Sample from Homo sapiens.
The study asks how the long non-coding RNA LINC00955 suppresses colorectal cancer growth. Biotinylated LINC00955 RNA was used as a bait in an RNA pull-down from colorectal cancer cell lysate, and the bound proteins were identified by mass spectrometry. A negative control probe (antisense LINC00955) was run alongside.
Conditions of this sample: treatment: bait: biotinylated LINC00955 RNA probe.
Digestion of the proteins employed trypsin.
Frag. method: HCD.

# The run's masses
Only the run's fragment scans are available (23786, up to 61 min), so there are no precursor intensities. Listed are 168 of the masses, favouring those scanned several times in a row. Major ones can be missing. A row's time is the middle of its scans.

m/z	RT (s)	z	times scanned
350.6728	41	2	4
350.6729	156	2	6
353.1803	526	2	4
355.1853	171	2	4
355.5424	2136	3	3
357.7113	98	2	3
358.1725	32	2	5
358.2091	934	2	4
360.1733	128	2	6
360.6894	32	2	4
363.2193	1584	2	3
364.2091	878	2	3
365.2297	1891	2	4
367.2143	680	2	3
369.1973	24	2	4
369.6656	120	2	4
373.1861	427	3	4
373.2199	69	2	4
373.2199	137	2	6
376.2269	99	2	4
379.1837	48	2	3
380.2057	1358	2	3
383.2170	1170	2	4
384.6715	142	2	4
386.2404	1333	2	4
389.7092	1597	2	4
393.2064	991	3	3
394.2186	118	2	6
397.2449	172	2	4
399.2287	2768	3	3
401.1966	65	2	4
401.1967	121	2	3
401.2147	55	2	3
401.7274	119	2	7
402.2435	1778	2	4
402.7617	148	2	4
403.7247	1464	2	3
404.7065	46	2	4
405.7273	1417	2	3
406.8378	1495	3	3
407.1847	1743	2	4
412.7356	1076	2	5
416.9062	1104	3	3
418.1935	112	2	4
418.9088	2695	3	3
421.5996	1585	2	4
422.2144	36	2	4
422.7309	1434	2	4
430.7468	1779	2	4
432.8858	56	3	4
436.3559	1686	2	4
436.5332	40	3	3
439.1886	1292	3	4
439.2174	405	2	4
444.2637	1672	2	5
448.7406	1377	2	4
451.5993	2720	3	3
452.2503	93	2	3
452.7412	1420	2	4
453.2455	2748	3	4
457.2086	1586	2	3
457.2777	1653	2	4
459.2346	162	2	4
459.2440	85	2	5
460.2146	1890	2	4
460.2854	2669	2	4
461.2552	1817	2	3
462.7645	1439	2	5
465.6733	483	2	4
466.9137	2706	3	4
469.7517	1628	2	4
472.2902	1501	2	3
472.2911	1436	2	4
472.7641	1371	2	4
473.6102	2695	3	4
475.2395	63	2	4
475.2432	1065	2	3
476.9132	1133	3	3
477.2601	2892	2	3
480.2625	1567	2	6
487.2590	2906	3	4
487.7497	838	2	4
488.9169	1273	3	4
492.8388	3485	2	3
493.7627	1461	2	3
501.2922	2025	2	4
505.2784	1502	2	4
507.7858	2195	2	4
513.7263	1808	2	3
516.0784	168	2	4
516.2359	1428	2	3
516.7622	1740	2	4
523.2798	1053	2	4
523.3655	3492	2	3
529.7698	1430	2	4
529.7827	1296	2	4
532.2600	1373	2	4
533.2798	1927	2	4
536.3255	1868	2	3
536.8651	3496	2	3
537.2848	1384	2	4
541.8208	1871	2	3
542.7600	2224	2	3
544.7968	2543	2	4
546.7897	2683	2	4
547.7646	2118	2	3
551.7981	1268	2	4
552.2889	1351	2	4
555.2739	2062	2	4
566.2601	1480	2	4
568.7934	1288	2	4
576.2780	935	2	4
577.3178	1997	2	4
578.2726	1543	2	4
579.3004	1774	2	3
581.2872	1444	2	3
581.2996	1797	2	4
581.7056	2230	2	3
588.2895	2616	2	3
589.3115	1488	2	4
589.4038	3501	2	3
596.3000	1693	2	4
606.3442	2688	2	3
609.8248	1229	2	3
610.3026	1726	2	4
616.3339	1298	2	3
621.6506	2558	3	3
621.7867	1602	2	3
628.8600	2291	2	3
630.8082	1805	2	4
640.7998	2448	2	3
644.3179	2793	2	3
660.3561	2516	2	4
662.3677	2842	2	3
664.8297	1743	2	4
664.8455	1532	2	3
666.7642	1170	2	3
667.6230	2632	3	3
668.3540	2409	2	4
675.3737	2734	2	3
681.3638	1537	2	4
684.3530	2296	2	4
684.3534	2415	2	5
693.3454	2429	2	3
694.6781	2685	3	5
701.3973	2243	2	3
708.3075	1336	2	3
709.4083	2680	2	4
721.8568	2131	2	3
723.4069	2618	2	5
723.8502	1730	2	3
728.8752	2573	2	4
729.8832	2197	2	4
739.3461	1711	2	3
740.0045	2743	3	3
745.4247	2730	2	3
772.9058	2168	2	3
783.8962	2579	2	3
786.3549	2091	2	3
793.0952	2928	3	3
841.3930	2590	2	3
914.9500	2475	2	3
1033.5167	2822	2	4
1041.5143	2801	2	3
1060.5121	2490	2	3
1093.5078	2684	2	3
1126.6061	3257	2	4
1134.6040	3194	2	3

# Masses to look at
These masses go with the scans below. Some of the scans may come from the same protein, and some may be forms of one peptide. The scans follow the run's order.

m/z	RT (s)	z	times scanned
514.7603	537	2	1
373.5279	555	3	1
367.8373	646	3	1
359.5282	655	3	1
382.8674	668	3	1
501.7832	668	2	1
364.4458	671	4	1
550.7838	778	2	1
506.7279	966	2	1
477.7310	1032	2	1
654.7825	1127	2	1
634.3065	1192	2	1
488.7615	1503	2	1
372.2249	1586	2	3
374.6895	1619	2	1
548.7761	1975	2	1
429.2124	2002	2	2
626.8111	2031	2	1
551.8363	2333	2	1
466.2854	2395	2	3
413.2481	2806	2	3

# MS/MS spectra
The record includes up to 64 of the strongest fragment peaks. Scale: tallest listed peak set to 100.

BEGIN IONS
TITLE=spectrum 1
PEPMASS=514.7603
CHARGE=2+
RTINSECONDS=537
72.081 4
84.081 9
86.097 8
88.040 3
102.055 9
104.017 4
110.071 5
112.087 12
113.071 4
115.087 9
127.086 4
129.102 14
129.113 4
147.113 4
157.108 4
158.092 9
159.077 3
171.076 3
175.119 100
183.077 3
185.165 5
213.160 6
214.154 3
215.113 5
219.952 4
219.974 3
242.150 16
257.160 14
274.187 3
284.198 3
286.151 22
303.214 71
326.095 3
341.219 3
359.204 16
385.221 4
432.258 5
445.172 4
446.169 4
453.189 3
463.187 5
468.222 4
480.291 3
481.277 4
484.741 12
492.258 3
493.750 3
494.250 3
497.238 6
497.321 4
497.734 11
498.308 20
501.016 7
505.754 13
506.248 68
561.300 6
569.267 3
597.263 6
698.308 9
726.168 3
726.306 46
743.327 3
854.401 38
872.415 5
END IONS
Candidates: {"[Gln->pyro-Glu]-QAEREEKR": "high, 99%"}
Fragment ions: 175.119: y1; 303.214: y2; 506.248: precursor-17(2+); 726.306: b6; 854.401: b7; 286.151: internal ER; 359.204: y5(2+); 505.754: precursor-18(2+); 112.087: R-17 immonium; 158.092: y1-17; 102.055: E immonium; 698.308: a6; 84.081: K-17 immonium; 597.263: b5; 561.300: y4; 432.258: y3; 468.222: b4; 157.108: y1-18; 129.113: R immonium; 183.077: b2; 569.267: a5

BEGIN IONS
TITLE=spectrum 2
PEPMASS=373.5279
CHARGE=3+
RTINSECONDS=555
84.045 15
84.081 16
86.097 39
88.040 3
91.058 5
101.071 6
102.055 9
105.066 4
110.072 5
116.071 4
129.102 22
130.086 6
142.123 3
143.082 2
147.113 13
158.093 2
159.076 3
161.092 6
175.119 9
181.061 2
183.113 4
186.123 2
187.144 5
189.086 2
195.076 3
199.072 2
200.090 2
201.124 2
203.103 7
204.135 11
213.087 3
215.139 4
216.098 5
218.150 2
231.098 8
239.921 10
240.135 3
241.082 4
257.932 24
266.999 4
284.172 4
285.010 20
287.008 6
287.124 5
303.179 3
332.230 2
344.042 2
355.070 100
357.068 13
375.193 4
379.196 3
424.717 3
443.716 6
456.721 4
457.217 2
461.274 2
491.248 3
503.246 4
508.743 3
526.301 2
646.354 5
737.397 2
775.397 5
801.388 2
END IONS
Candidates: {"LTEEGQEKGK": "high, 99%"}
Fragment ions: 86.097: L/I immonium; 129.102: y1-18; 84.081: K-17 immonium; 84.045: E-18 immonium; 147.113: y1; 204.135: y2; 102.055: E immonium; 443.716: y8-18(2+); 101.071: Q immonium; 130.086: y1-17; 187.144: a2; 646.354: y6; 775.397: y7; 503.246: y9(2+); 215.139: b2; 379.196: y7-18(2+); 332.230: y3; 186.123: y2-18; 461.274: y4

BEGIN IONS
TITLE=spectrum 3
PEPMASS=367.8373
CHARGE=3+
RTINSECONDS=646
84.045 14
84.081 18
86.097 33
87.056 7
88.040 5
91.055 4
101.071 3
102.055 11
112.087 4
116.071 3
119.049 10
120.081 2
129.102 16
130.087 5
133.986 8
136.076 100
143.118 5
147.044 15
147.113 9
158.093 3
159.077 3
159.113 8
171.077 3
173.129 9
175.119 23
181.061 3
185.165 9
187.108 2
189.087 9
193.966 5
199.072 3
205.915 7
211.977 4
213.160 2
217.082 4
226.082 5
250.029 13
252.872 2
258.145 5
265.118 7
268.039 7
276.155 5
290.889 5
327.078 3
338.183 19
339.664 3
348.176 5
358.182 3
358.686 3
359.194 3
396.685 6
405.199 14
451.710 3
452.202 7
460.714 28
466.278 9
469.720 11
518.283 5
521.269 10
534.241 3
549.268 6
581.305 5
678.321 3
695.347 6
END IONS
Candidates: {"YENNDKYR": "high, 99%"}
Fragment ions: 136.076: Y immonium; 460.714: y7-18(2+); 175.119: y1; 338.183: y2; 84.081: K-17 immonium; 84.045: E-18 immonium; 405.199: y6(2+); 469.720: y7(2+); 102.055: E immonium; 466.278: y3; 265.118: a2; 87.056: N immonium; 695.347: y5; 396.685: y6-17(2+); 88.040: D immonium; 581.305: y4; 348.176: y5(2+); 112.087: R-17 immonium; 158.093: y1-17; 339.664: y5-17(2+); 678.321: y5-17

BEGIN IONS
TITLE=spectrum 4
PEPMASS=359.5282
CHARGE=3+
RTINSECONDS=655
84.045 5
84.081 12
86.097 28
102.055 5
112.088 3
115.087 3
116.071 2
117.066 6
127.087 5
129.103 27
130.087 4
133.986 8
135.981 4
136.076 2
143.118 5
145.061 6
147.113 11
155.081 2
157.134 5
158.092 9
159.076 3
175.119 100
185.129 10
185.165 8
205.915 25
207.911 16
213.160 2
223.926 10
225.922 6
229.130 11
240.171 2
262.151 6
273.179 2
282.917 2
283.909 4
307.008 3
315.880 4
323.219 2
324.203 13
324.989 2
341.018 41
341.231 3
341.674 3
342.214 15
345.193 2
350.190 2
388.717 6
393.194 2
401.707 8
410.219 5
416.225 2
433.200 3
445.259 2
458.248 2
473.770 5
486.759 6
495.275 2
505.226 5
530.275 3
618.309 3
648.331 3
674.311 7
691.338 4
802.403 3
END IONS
Candidates: {"SGIKEEK[Carbamyl]SR": "fairly high, 90%"}
Fragment ions: 175.119: y1; 86.097: L/I immonium; 84.081: K-17 immonium; 158.092: y1-17; 401.707: y6-17(2+); 674.311: y5-17; 262.151: y2; 486.759: y8-17(2+); 145.061: b2; 117.066: a2; 102.055: E immonium; 410.219: y6(2+); 84.045: E-18 immonium; 691.338: y5; 112.088: R-17 immonium; 802.403: y6-17; 416.225: y3-17; 495.275: y8(2+); 458.248: y7-17(2+)

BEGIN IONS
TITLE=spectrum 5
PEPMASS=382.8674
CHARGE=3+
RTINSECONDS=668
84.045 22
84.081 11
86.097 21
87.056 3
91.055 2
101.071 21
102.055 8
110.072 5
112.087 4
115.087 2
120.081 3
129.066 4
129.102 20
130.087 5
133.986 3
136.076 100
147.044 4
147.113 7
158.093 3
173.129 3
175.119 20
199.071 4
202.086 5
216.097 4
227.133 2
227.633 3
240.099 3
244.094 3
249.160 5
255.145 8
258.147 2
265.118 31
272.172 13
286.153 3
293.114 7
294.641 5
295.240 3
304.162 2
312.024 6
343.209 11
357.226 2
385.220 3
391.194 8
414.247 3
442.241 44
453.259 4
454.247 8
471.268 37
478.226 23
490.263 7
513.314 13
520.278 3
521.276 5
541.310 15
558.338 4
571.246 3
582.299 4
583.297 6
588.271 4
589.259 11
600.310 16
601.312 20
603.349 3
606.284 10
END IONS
Candidates: {"REVGVQSSER": "high, 99%"}
Fragment ions: 442.241: b4; 478.226: y4; 84.045: E-18 immonium; 101.071: Q immonium; 175.119: y1; 541.310: b5; 513.314: a5; 589.259: y5-17; 606.284: y5; 391.194: y3; 102.055: E immonium; 294.641: y5-18(2+); 112.087: R-17 immonium; 588.271: y5-18; 286.153: b2; 414.247: a4; 385.220: b3; 158.093: y1-17; 357.226: a3; 304.162: y2

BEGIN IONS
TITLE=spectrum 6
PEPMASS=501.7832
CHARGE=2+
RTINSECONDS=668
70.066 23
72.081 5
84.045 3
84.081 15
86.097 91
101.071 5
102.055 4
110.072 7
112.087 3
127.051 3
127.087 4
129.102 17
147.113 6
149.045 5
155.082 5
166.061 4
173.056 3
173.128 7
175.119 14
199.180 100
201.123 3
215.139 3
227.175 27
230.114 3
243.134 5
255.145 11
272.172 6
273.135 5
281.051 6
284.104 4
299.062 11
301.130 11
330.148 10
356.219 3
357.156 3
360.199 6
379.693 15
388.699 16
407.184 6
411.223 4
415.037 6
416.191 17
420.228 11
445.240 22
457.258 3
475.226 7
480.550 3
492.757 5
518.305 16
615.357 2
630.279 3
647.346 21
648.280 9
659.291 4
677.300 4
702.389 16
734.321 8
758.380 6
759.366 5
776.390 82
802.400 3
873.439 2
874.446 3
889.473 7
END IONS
Candidates: {"LIEESQRK": "high, 99%"}
Fragment ions: 199.180: a2; 86.097: L/I immonium; 776.390: y6; 227.175: b2; 445.240: y7(2+); 647.346: y5; 129.102: y1-18; 518.305: y4; 388.699: y6(2+); 84.081: K-17 immonium; 379.693: y6-18(2+); 889.473: y7; 758.380: y6-18; 147.113: y1; 759.366: y6-17; 101.071: Q immonium; 243.134: internal IE; 102.055: E immonium; 356.219: b3; 84.045: E-18 immonium; 112.087: R-17 immonium; 215.139: internal IE-28

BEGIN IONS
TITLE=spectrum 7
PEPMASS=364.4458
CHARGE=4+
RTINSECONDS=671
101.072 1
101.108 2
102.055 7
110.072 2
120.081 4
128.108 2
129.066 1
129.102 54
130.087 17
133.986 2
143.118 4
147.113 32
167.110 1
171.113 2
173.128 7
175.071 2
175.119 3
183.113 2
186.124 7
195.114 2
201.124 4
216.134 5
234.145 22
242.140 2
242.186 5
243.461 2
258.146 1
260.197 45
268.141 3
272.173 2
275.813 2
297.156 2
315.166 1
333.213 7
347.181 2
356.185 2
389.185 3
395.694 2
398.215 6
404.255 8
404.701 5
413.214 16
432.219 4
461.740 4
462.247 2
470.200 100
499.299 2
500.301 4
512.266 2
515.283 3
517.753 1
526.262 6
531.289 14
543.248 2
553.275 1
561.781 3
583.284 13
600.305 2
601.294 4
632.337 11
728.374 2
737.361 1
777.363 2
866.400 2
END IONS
Candidates: {"GKEQERPPEAVSK": "high, 99%"}
Fragment ions: 129.102: y1-18; 147.113: y1; 234.145: y2; 130.087: y1-17; 413.214: b7(2+); 404.255: y4; 186.124: b2; 333.213: y3; 102.055: E immonium; 526.262: b9(2+); 404.701: b7-17(2+); 216.134: y2-18; 461.740: b8(2+); 561.781: b10(2+); 515.283: y5-18; 101.108: K immonium; 297.156: b3-18; 243.461: b6(3+); 275.813: b7(3+); 728.374: b6; 517.753: b9-17(2+); 167.110: y3(2+); 258.146: y5-18(2+); 315.166: b3; 101.072: Q immonium

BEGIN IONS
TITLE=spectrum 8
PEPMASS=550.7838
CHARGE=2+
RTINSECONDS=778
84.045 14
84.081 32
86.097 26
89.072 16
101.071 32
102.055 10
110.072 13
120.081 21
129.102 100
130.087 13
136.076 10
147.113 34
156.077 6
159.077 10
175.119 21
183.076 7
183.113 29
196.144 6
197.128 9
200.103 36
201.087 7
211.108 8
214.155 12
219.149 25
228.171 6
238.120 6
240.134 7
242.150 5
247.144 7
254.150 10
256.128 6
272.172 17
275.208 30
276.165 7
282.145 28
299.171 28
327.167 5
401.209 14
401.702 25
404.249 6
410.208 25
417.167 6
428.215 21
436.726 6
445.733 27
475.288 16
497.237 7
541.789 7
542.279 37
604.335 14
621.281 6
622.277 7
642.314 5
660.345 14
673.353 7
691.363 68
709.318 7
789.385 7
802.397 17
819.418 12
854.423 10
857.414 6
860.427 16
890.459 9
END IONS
Candidates: {"[Gln->pyro-Glu]-QVAQSEAEKK": "high, 99%"}
Fragment ions: 129.102: y1-18; 691.363: y6; 200.103: internal AQ; 147.113: y1; 101.071: Q immonium; 84.081: K-17 immonium; 275.208: y2; 183.113: a2; 299.171: internal VAQ; 282.145: b3; 445.733: y8(2+); 401.702: y7-17(2+); 410.208: b4; 802.397: y7-17; 475.288: y4; 401.209: y7-18(2+); 604.335: y5; 84.045: a1; 130.087: y1-17; 819.418: y7; 254.150: a3; 102.055: E immonium; 890.459: y8; 211.108: b2; 183.076: internal EA-18; 201.087: internal EA; 497.237: b5; 673.353: y6-18; 404.249: y3; 436.726: y8-18(2+)

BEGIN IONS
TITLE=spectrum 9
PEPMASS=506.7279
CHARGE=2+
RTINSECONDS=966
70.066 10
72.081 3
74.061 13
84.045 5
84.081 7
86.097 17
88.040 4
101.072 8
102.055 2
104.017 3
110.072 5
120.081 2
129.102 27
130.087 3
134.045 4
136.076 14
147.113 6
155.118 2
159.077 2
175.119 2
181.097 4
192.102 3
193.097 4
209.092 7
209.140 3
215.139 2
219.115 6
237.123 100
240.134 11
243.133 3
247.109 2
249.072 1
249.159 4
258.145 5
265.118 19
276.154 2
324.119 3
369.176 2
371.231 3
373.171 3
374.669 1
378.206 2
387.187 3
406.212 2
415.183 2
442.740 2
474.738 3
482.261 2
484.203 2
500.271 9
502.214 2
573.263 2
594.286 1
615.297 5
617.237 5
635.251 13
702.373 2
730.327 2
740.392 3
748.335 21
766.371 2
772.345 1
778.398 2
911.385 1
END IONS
Candidates: {"TYIEKEDD": "high, 99%"}
Fragment ions: 237.123: a2; 748.335: y6; 265.118: b2; 86.097: L/I immonium; 136.076: Y immonium; 635.251: y5; 74.061: a1; 240.134: internal EK-18; 500.271: internal IEKE; 84.081: K-17 immonium; 258.145: internal EK; 84.045: E-18 immonium; 617.237: y5-18; 88.040: D immonium; 134.045: y1; 243.133: internal IE; 371.231: internal IEK; 387.187: internal EKE; 373.171: internal KED; 102.055: E immonium; 502.214: internal EKED; 215.139: internal IE-28; 378.206: b3; 247.109: b2-18; 730.327: y6-18; 369.176: internal EKE-18; 374.669: y6(2+); 249.072: y2

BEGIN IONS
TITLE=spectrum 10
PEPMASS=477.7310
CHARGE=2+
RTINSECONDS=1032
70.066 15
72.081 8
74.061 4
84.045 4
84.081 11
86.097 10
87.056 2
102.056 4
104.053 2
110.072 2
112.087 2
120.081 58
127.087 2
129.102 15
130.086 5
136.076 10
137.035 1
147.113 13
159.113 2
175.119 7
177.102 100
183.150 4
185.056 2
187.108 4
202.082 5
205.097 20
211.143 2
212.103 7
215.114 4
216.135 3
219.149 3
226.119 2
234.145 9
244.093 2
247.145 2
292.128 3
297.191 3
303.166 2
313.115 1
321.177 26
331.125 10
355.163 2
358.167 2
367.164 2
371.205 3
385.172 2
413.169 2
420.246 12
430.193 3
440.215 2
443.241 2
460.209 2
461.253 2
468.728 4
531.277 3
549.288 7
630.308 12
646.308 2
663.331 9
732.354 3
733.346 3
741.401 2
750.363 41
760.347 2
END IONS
Candidates: {"GFSNEVSSK": "high, 99%"}
Fragment ions: 177.102: a2; 120.081: F immonium; 750.363: y7; 321.177: y3; 205.097: b2; 129.102: y1-18; 147.113: y1; 420.246: y4; 84.081: K-17 immonium; 331.125: internal SNE; 663.331: y6; 234.145: y2; 72.081: V immonium; 549.288: y5; 202.082: internal SN; 130.086: y1-17; 102.056: E immonium; 187.108: internal VS; 468.728: precursor-18(2+); 84.045: E-18 immonium; 430.193: internal SNEV; 531.277: y5-18; 292.128: b3; 732.354: y7-18; 216.135: y2-18; 87.056: N immonium; 303.166: y3-18; 244.093: internal NE; 159.113: internal VS-28; 646.308: y6-17; 440.215: y8-18(2+); 313.115: internal SNE-18

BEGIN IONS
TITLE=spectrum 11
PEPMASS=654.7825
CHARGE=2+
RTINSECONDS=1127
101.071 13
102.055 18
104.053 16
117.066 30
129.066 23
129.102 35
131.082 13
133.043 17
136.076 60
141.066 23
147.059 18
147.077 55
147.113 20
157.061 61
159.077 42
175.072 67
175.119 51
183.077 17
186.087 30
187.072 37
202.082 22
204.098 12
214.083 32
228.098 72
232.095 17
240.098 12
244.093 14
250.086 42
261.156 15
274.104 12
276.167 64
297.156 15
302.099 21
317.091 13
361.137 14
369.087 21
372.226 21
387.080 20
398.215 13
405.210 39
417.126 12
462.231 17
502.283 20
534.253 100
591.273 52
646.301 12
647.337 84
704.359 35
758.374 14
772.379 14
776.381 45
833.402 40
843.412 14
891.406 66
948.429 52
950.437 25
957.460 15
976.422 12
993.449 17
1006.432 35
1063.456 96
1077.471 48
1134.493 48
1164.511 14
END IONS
Candidates: {"SSADD[Carbamidomethyl]EIEETR": "very low, 25%", "SSADDEIEE[Carbamidomethyl]TR": "very low, 15%", "SSADDE[Carbamidomethyl]IEETR": "very low, 10%", "SSADDEIE[Carbamidomethyl]ETR": "very low, 10%", "something else": "low, 40%"}
Fragment ions for the leading candidate: 534.253: y4; 1063.456: y8; 647.337: y5; 228.098: b3-18; 175.072: b2; 276.167: y2; 157.061: b2-18; 147.077: a2; 948.429: y7; 175.119: y1; 1134.493: y9; 776.381: y6; 159.077: internal SA; 405.210: y3; 187.072: internal AD; 141.066: internal SA-18; 302.099: internal D[Carbamidomethyl]E; 102.055: E immonium; 361.137: b4; 758.374: y6-18; 131.082: internal SA-28; 274.104: internal SAD; 417.126: internal DD[Carbamidomethyl]E

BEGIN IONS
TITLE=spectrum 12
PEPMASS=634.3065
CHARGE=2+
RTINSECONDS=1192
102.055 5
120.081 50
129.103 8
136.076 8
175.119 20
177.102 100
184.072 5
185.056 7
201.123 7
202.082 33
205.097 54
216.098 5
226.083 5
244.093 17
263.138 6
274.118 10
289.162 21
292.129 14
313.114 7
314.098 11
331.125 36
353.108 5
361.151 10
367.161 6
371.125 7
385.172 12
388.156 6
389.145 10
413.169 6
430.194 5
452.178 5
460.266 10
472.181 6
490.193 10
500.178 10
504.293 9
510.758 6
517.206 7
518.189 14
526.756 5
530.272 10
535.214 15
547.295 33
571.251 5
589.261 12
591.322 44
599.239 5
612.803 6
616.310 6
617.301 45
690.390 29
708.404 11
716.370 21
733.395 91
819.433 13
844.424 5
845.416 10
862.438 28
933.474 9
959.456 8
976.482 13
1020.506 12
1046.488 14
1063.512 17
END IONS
Against scan 10, this peptide measures about 313.15 Da heavier. Recurring here: scan 10's b2 and b3. Shifted by that mass: scan 10's y1 to 460.266 (y3 here), y2 to 547.295 (y4 here), y4 to 733.395 (y6 here), y5 to 862.438 (y7 here), y6 to 976.482 (y8 here).
Candidates: {"GFSNEVSSK[Carbamyl]NR": "fairly high, 90%"}
Fragment ions: 177.102: a2; 733.395: y6; 205.097: b2; 120.081: F immonium; 617.301: y5-17; 331.125: internal SNE; 547.295: y4; 202.082: internal SN; 862.438: y7; 289.162: y2; 716.370: y6-17; 175.119: y1; 1063.512: y9; 244.093: internal NE; 535.214: b5; 1046.488: y9-17; 292.129: b3; 518.189: b5-17; 976.482: y8; 845.416: y7-17; 530.272: y4-17; 389.145: b4-17; 460.266: y3; 274.118: b3-18; 959.456: y8-17; 517.206: b5-18; 313.114: internal SNE-18; 616.310: y5-18; 226.083: internal NE-18; 430.194: internal SNEV; 184.072: internal SN-18; 844.424: y7-18; 216.098: internal NE-28; 102.055: E immonium

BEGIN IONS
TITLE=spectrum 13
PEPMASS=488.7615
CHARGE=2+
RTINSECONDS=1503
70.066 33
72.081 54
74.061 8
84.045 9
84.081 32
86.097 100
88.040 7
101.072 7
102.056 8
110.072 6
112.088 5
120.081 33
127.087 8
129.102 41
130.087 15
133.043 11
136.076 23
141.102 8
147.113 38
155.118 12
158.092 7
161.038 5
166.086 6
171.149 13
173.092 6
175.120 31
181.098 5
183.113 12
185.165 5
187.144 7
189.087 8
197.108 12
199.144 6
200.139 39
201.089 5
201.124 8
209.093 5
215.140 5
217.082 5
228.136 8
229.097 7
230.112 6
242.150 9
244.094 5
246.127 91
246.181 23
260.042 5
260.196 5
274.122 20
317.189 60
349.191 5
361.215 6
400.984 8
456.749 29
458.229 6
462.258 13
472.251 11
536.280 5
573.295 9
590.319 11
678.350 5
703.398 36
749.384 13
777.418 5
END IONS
Candidates: {"C[Carbamidomethyl]ILQTDVK": "high, 99%"}
Fragment ions: 86.097: L/I immonium; 246.127: a2; 72.081: V immonium; 129.102: y1-18; 147.113: y1; 703.398: y6; 84.081: K-17 immonium; 246.181: y2; 274.122: b2; 130.087: y1-17; 462.258: y4; 590.319: y5; 133.043: a1; 573.295: y5-17; 242.150: internal LQ; 84.045: Q-17 immonium; 74.061: T immonium; 189.087: internal TD-28; 88.040: D immonium; 101.072: Q immonium; 361.215: y3; 230.112: internal QT; 217.082: internal TD

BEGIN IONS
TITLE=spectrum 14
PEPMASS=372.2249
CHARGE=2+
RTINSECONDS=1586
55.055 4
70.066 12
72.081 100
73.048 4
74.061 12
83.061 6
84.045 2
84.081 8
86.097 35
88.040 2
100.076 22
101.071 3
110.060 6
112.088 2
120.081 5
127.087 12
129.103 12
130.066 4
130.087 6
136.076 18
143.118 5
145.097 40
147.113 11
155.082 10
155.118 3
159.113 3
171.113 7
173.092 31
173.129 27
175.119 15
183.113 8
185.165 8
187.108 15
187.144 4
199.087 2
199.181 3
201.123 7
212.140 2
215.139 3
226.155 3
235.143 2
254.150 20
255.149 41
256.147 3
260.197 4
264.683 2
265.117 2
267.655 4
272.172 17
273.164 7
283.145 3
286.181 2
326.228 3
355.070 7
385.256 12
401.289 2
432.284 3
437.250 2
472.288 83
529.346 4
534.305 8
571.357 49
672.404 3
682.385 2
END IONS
Candidates: {"ATVSLPR": "very low, 35%", "ATSVLPR": "very low, 20%", "something else": "low, 45%"}
Fragment ions for the leading candidate: 72.081: V immonium; 472.288: y4; 571.357: y5; 145.097: a2; 86.097: L/I immonium; 173.092: b2; 173.129: internal TV-28; 254.150: b3-18; 272.172: y2; 187.108: internal VS; 175.119: y1; 385.256: y3; 70.066: P immonium; 74.061: T immonium; 155.082: b2-18; 183.113: internal TV-18; 201.123: internal TV; 672.404: y6; 159.113: internal VS-28; 112.088: R-17 immonium; 286.181: y5(2+)

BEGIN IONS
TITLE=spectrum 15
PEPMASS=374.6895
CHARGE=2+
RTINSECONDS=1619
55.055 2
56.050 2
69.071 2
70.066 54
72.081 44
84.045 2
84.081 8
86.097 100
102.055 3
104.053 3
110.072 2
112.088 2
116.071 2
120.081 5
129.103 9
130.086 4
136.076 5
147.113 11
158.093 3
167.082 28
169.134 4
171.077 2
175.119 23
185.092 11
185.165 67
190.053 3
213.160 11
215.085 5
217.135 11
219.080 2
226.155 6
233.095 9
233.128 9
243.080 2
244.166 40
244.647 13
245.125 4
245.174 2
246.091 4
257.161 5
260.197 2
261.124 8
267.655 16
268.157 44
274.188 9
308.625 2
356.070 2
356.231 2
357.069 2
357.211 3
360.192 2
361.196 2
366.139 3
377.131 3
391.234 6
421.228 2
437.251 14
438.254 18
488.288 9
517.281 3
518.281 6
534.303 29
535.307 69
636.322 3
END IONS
Candidates: none found

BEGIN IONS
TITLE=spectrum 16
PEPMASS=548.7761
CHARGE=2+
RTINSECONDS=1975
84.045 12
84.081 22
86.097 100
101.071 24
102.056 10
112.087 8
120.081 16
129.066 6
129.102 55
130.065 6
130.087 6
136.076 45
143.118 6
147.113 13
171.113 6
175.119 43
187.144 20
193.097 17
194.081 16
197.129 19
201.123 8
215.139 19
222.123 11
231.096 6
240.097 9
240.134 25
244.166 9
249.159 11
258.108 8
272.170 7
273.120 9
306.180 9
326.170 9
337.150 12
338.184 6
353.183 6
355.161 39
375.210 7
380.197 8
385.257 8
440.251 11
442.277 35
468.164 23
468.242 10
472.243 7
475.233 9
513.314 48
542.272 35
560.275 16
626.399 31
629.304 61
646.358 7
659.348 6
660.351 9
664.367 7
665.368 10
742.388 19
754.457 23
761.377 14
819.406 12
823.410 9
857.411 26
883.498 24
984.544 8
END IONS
Candidates: {"[Gln->pyro-Glu]-QKDLSGFYR": "high, 99%"}
Fragment ions: 86.097: L/I immonium; 629.304: y5; 136.076: Y immonium; 175.119: y1; 355.161: b3; 542.272: y4; 857.411: y7; 240.134: b2; 101.071: Q immonium; 84.081: K-17 immonium; 742.388: y6; 120.081: F immonium; 337.150: b3-18; 84.045: a1; 440.251: a4; 222.123: b2-18; 468.242: b4; 201.123: internal LS; 112.087: R-17 immonium; 338.184: y2
Probably co-isolated: LTEQLAGPLR [z=2] - 215.139: b2; 385.257: y3; 442.277: y4; 472.243: b4; 513.314: y5; 626.399: y6; 754.457: y7; 883.498: y8; 984.544: y9

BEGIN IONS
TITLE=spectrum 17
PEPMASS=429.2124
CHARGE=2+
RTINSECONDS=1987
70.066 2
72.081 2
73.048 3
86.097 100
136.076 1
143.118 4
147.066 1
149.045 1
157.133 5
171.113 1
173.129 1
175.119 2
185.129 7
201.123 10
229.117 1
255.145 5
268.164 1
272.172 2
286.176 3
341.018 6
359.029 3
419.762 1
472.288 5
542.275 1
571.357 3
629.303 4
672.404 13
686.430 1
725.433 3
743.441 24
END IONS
Relative to scan 16, this peptide measures about 239.13 Da lighter. The peaks in common include that scan's y1, y4 and y5. Moved by the same mass: that scan's b4 to 229.117 (b2 here).
Candidates: {"DLSGFYR": "medium, 80%", "something else": "very low, 20%"}
Fragment ions: 86.097: L/I immonium; 201.123: a2; 629.303: y5; 175.119: y1; 229.117: b2; 542.275: y4; 136.076: Y immonium

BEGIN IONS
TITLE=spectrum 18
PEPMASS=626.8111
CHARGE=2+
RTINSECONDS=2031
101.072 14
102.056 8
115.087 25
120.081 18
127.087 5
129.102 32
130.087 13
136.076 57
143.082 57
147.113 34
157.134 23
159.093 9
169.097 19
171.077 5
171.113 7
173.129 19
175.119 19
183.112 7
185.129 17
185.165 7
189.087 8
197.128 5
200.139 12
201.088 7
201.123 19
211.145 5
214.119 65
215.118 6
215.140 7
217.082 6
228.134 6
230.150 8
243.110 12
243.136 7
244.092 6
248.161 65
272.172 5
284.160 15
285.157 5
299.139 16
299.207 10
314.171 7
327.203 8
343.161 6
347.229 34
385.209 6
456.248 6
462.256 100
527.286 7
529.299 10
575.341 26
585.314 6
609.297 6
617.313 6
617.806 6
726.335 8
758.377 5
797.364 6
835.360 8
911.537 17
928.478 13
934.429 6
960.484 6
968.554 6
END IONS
Candidates: {"AAALEAC[Trioxidation]LDVTK": "fairly high, 90%"}
Fragment ions: 462.256: y4; 214.119: b3; 248.161: y2; 143.082: b2; 347.229: y3; 147.113: y1; 129.102: y1-18; 575.341: y5; 115.087: a2; 157.134: internal AL-28; 173.129: internal VT-28; 201.123: internal VT; 185.129: internal AL; 130.087: y1-17; 299.207: a4; 726.335: y6; 230.150: y2-18; 327.203: b4; 102.056: E immonium; 314.171: internal ALE; 201.088: internal EA; 243.136: internal LE; 527.286: b6; 183.112: internal VT-18; 215.140: internal LE-28; 385.209: internal AALE; 617.806: precursor-18(2+); 456.248: b5; 797.364: y7

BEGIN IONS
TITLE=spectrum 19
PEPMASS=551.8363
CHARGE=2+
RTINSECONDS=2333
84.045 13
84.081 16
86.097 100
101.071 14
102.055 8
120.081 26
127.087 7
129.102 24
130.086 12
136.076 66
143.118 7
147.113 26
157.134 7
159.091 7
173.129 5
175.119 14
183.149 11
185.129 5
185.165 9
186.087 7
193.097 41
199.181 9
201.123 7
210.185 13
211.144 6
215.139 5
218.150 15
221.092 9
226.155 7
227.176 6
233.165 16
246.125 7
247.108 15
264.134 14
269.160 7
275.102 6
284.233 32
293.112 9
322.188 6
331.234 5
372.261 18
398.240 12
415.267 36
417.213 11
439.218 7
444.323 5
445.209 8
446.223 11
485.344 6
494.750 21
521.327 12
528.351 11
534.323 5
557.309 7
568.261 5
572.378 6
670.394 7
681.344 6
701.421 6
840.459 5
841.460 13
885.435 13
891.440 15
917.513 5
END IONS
Candidates: {"QYGLILPK[Carbamyl]K": "low, 40%", "something else": "low, 60%"}
Fragment ions: 86.097: L/I immonium; 136.076: Y immonium; 415.267: y3; 147.113: y1; 129.102: y1-18; 84.081: K-17 immonium; 264.134: a2; 101.071: a1; 84.045: Q-17 immonium; 130.086: y1-17; 398.240: y3-17; 528.351: y4; 445.209: b4-17; 670.394: b6-18; 557.309: b5-18; 275.102: b2-17

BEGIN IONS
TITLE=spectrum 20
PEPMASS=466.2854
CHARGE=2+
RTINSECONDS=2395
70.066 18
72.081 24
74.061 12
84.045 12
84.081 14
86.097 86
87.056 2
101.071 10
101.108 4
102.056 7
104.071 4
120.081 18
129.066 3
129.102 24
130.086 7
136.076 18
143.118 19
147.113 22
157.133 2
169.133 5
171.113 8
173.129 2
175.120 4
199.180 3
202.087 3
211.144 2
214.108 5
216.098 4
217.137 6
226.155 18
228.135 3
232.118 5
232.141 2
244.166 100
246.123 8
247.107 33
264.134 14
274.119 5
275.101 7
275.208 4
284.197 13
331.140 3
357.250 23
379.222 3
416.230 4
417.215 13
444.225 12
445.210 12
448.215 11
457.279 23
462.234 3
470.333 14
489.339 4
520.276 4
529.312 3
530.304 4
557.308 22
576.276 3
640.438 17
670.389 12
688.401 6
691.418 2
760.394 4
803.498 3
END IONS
Candidates: {"QYGLILPK": "high, 99%"}
Fragment ions: 244.166: y2; 86.097: L/I immonium; 129.102: y1-18; 457.279: precursor-18(2+); 357.250: y3; 147.113: y1; 557.308: b5-18; 143.118: internal GL-28; 226.155: y2-18; 70.066: P immonium; 136.076: Y immonium; 640.438: y6; 84.081: K-17 immonium; 470.333: y4; 264.134: a2; 284.197: internal GLI; 445.210: b4-17; 444.225: b4-18; 670.389: b6-18; 84.045: Q-17 immonium; 101.071: a1; 171.113: internal GL; 275.101: b2-17; 130.086: y1-17; 688.401: b6; 274.119: b2-18; 101.108: K immonium; 462.234: b4; 331.140: b3-18; 803.498: y7; 211.144: internal LP

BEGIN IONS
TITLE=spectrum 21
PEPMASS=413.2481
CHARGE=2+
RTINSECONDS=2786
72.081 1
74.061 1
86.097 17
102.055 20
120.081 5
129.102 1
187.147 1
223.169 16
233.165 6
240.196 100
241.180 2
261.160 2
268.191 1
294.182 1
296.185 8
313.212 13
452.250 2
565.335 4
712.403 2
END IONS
Candidates: {"IFIGTFK": "high, 99%"}
Fragment ions: 86.097: L/I immonium; 233.165: a2; 120.081: F immonium; 565.335: y5; 452.250: y4; 712.403: y6; 261.160: b2; 294.182: y2; 74.061: T immonium; 129.102: y1-18

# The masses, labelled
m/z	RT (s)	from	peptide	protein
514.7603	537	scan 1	[Gln->pyro-Glu]-QAEREEKR	SNRPB
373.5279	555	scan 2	LTEEGQEKGK	NSRP1
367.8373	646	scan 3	YENNDKYR	NSRP1
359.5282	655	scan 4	SGIKEEK[Carbamyl]SR	NSRP1
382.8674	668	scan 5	REVGVQSSER	NSRP1
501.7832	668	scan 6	LIEESQRK	PNN
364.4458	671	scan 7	GKEQERPPEAVSK	NSRP1
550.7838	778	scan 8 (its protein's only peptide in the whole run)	[Gln->pyro-Glu]-QVAQSEAEKK	ZC3H15 (rests on one peptide)
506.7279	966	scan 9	TYIEKEDD	NSRP1
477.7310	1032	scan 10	GFSNEVSSK	NSRP1
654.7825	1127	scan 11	SSADD[Carbamidomethyl]EIEETR (only a guess)	NSRP1, if the peptide is right
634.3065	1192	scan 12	GFSNEVSSK[Carbamyl]NR	NSRP1
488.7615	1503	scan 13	C[Carbamidomethyl]ILQTDVK	NSRP1
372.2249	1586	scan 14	ATVSLPR (only a guess)	-
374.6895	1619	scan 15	no label	-
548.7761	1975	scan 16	[Gln->pyro-Glu]-QKDLSGFYR	NSRP1
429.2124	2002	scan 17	DLSGFYR (uncertain)	NSRP1, if the peptide is right
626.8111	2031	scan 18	AAALEAC[Trioxidation]LDVTK	NSRP1
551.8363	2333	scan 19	QYGLILPK[Carbamyl]K (only a guess)	NSRP1, if the peptide is right
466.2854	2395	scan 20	QYGLILPK	NSRP1
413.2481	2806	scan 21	IFIGTFK	SNRPB (or a close relative)

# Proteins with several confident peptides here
- Scans 1 and 21: 2 peptides of Small nuclear ribonucleoprotein-associated proteins B and B' (SNRPB, P14678). These scans cover residues 26-32 and 58-65 of its 240 residues. 1 of the peptides could also come from a close relative.
- Scans 2, 3, 4, 5, 7, 9, 10, 12, 13, 16, 18 and 20: 12 peptides of Nuclear speckle splicing regulatory protein 1 (NSRP1, Q9H0G5). These scans cover residues 7-14, 165-185, 207-226, 232-239, 428-435, 440-449, 502-522 and 551-558 of its 558 residues. Scans 11, 17 and 19 may belong here too.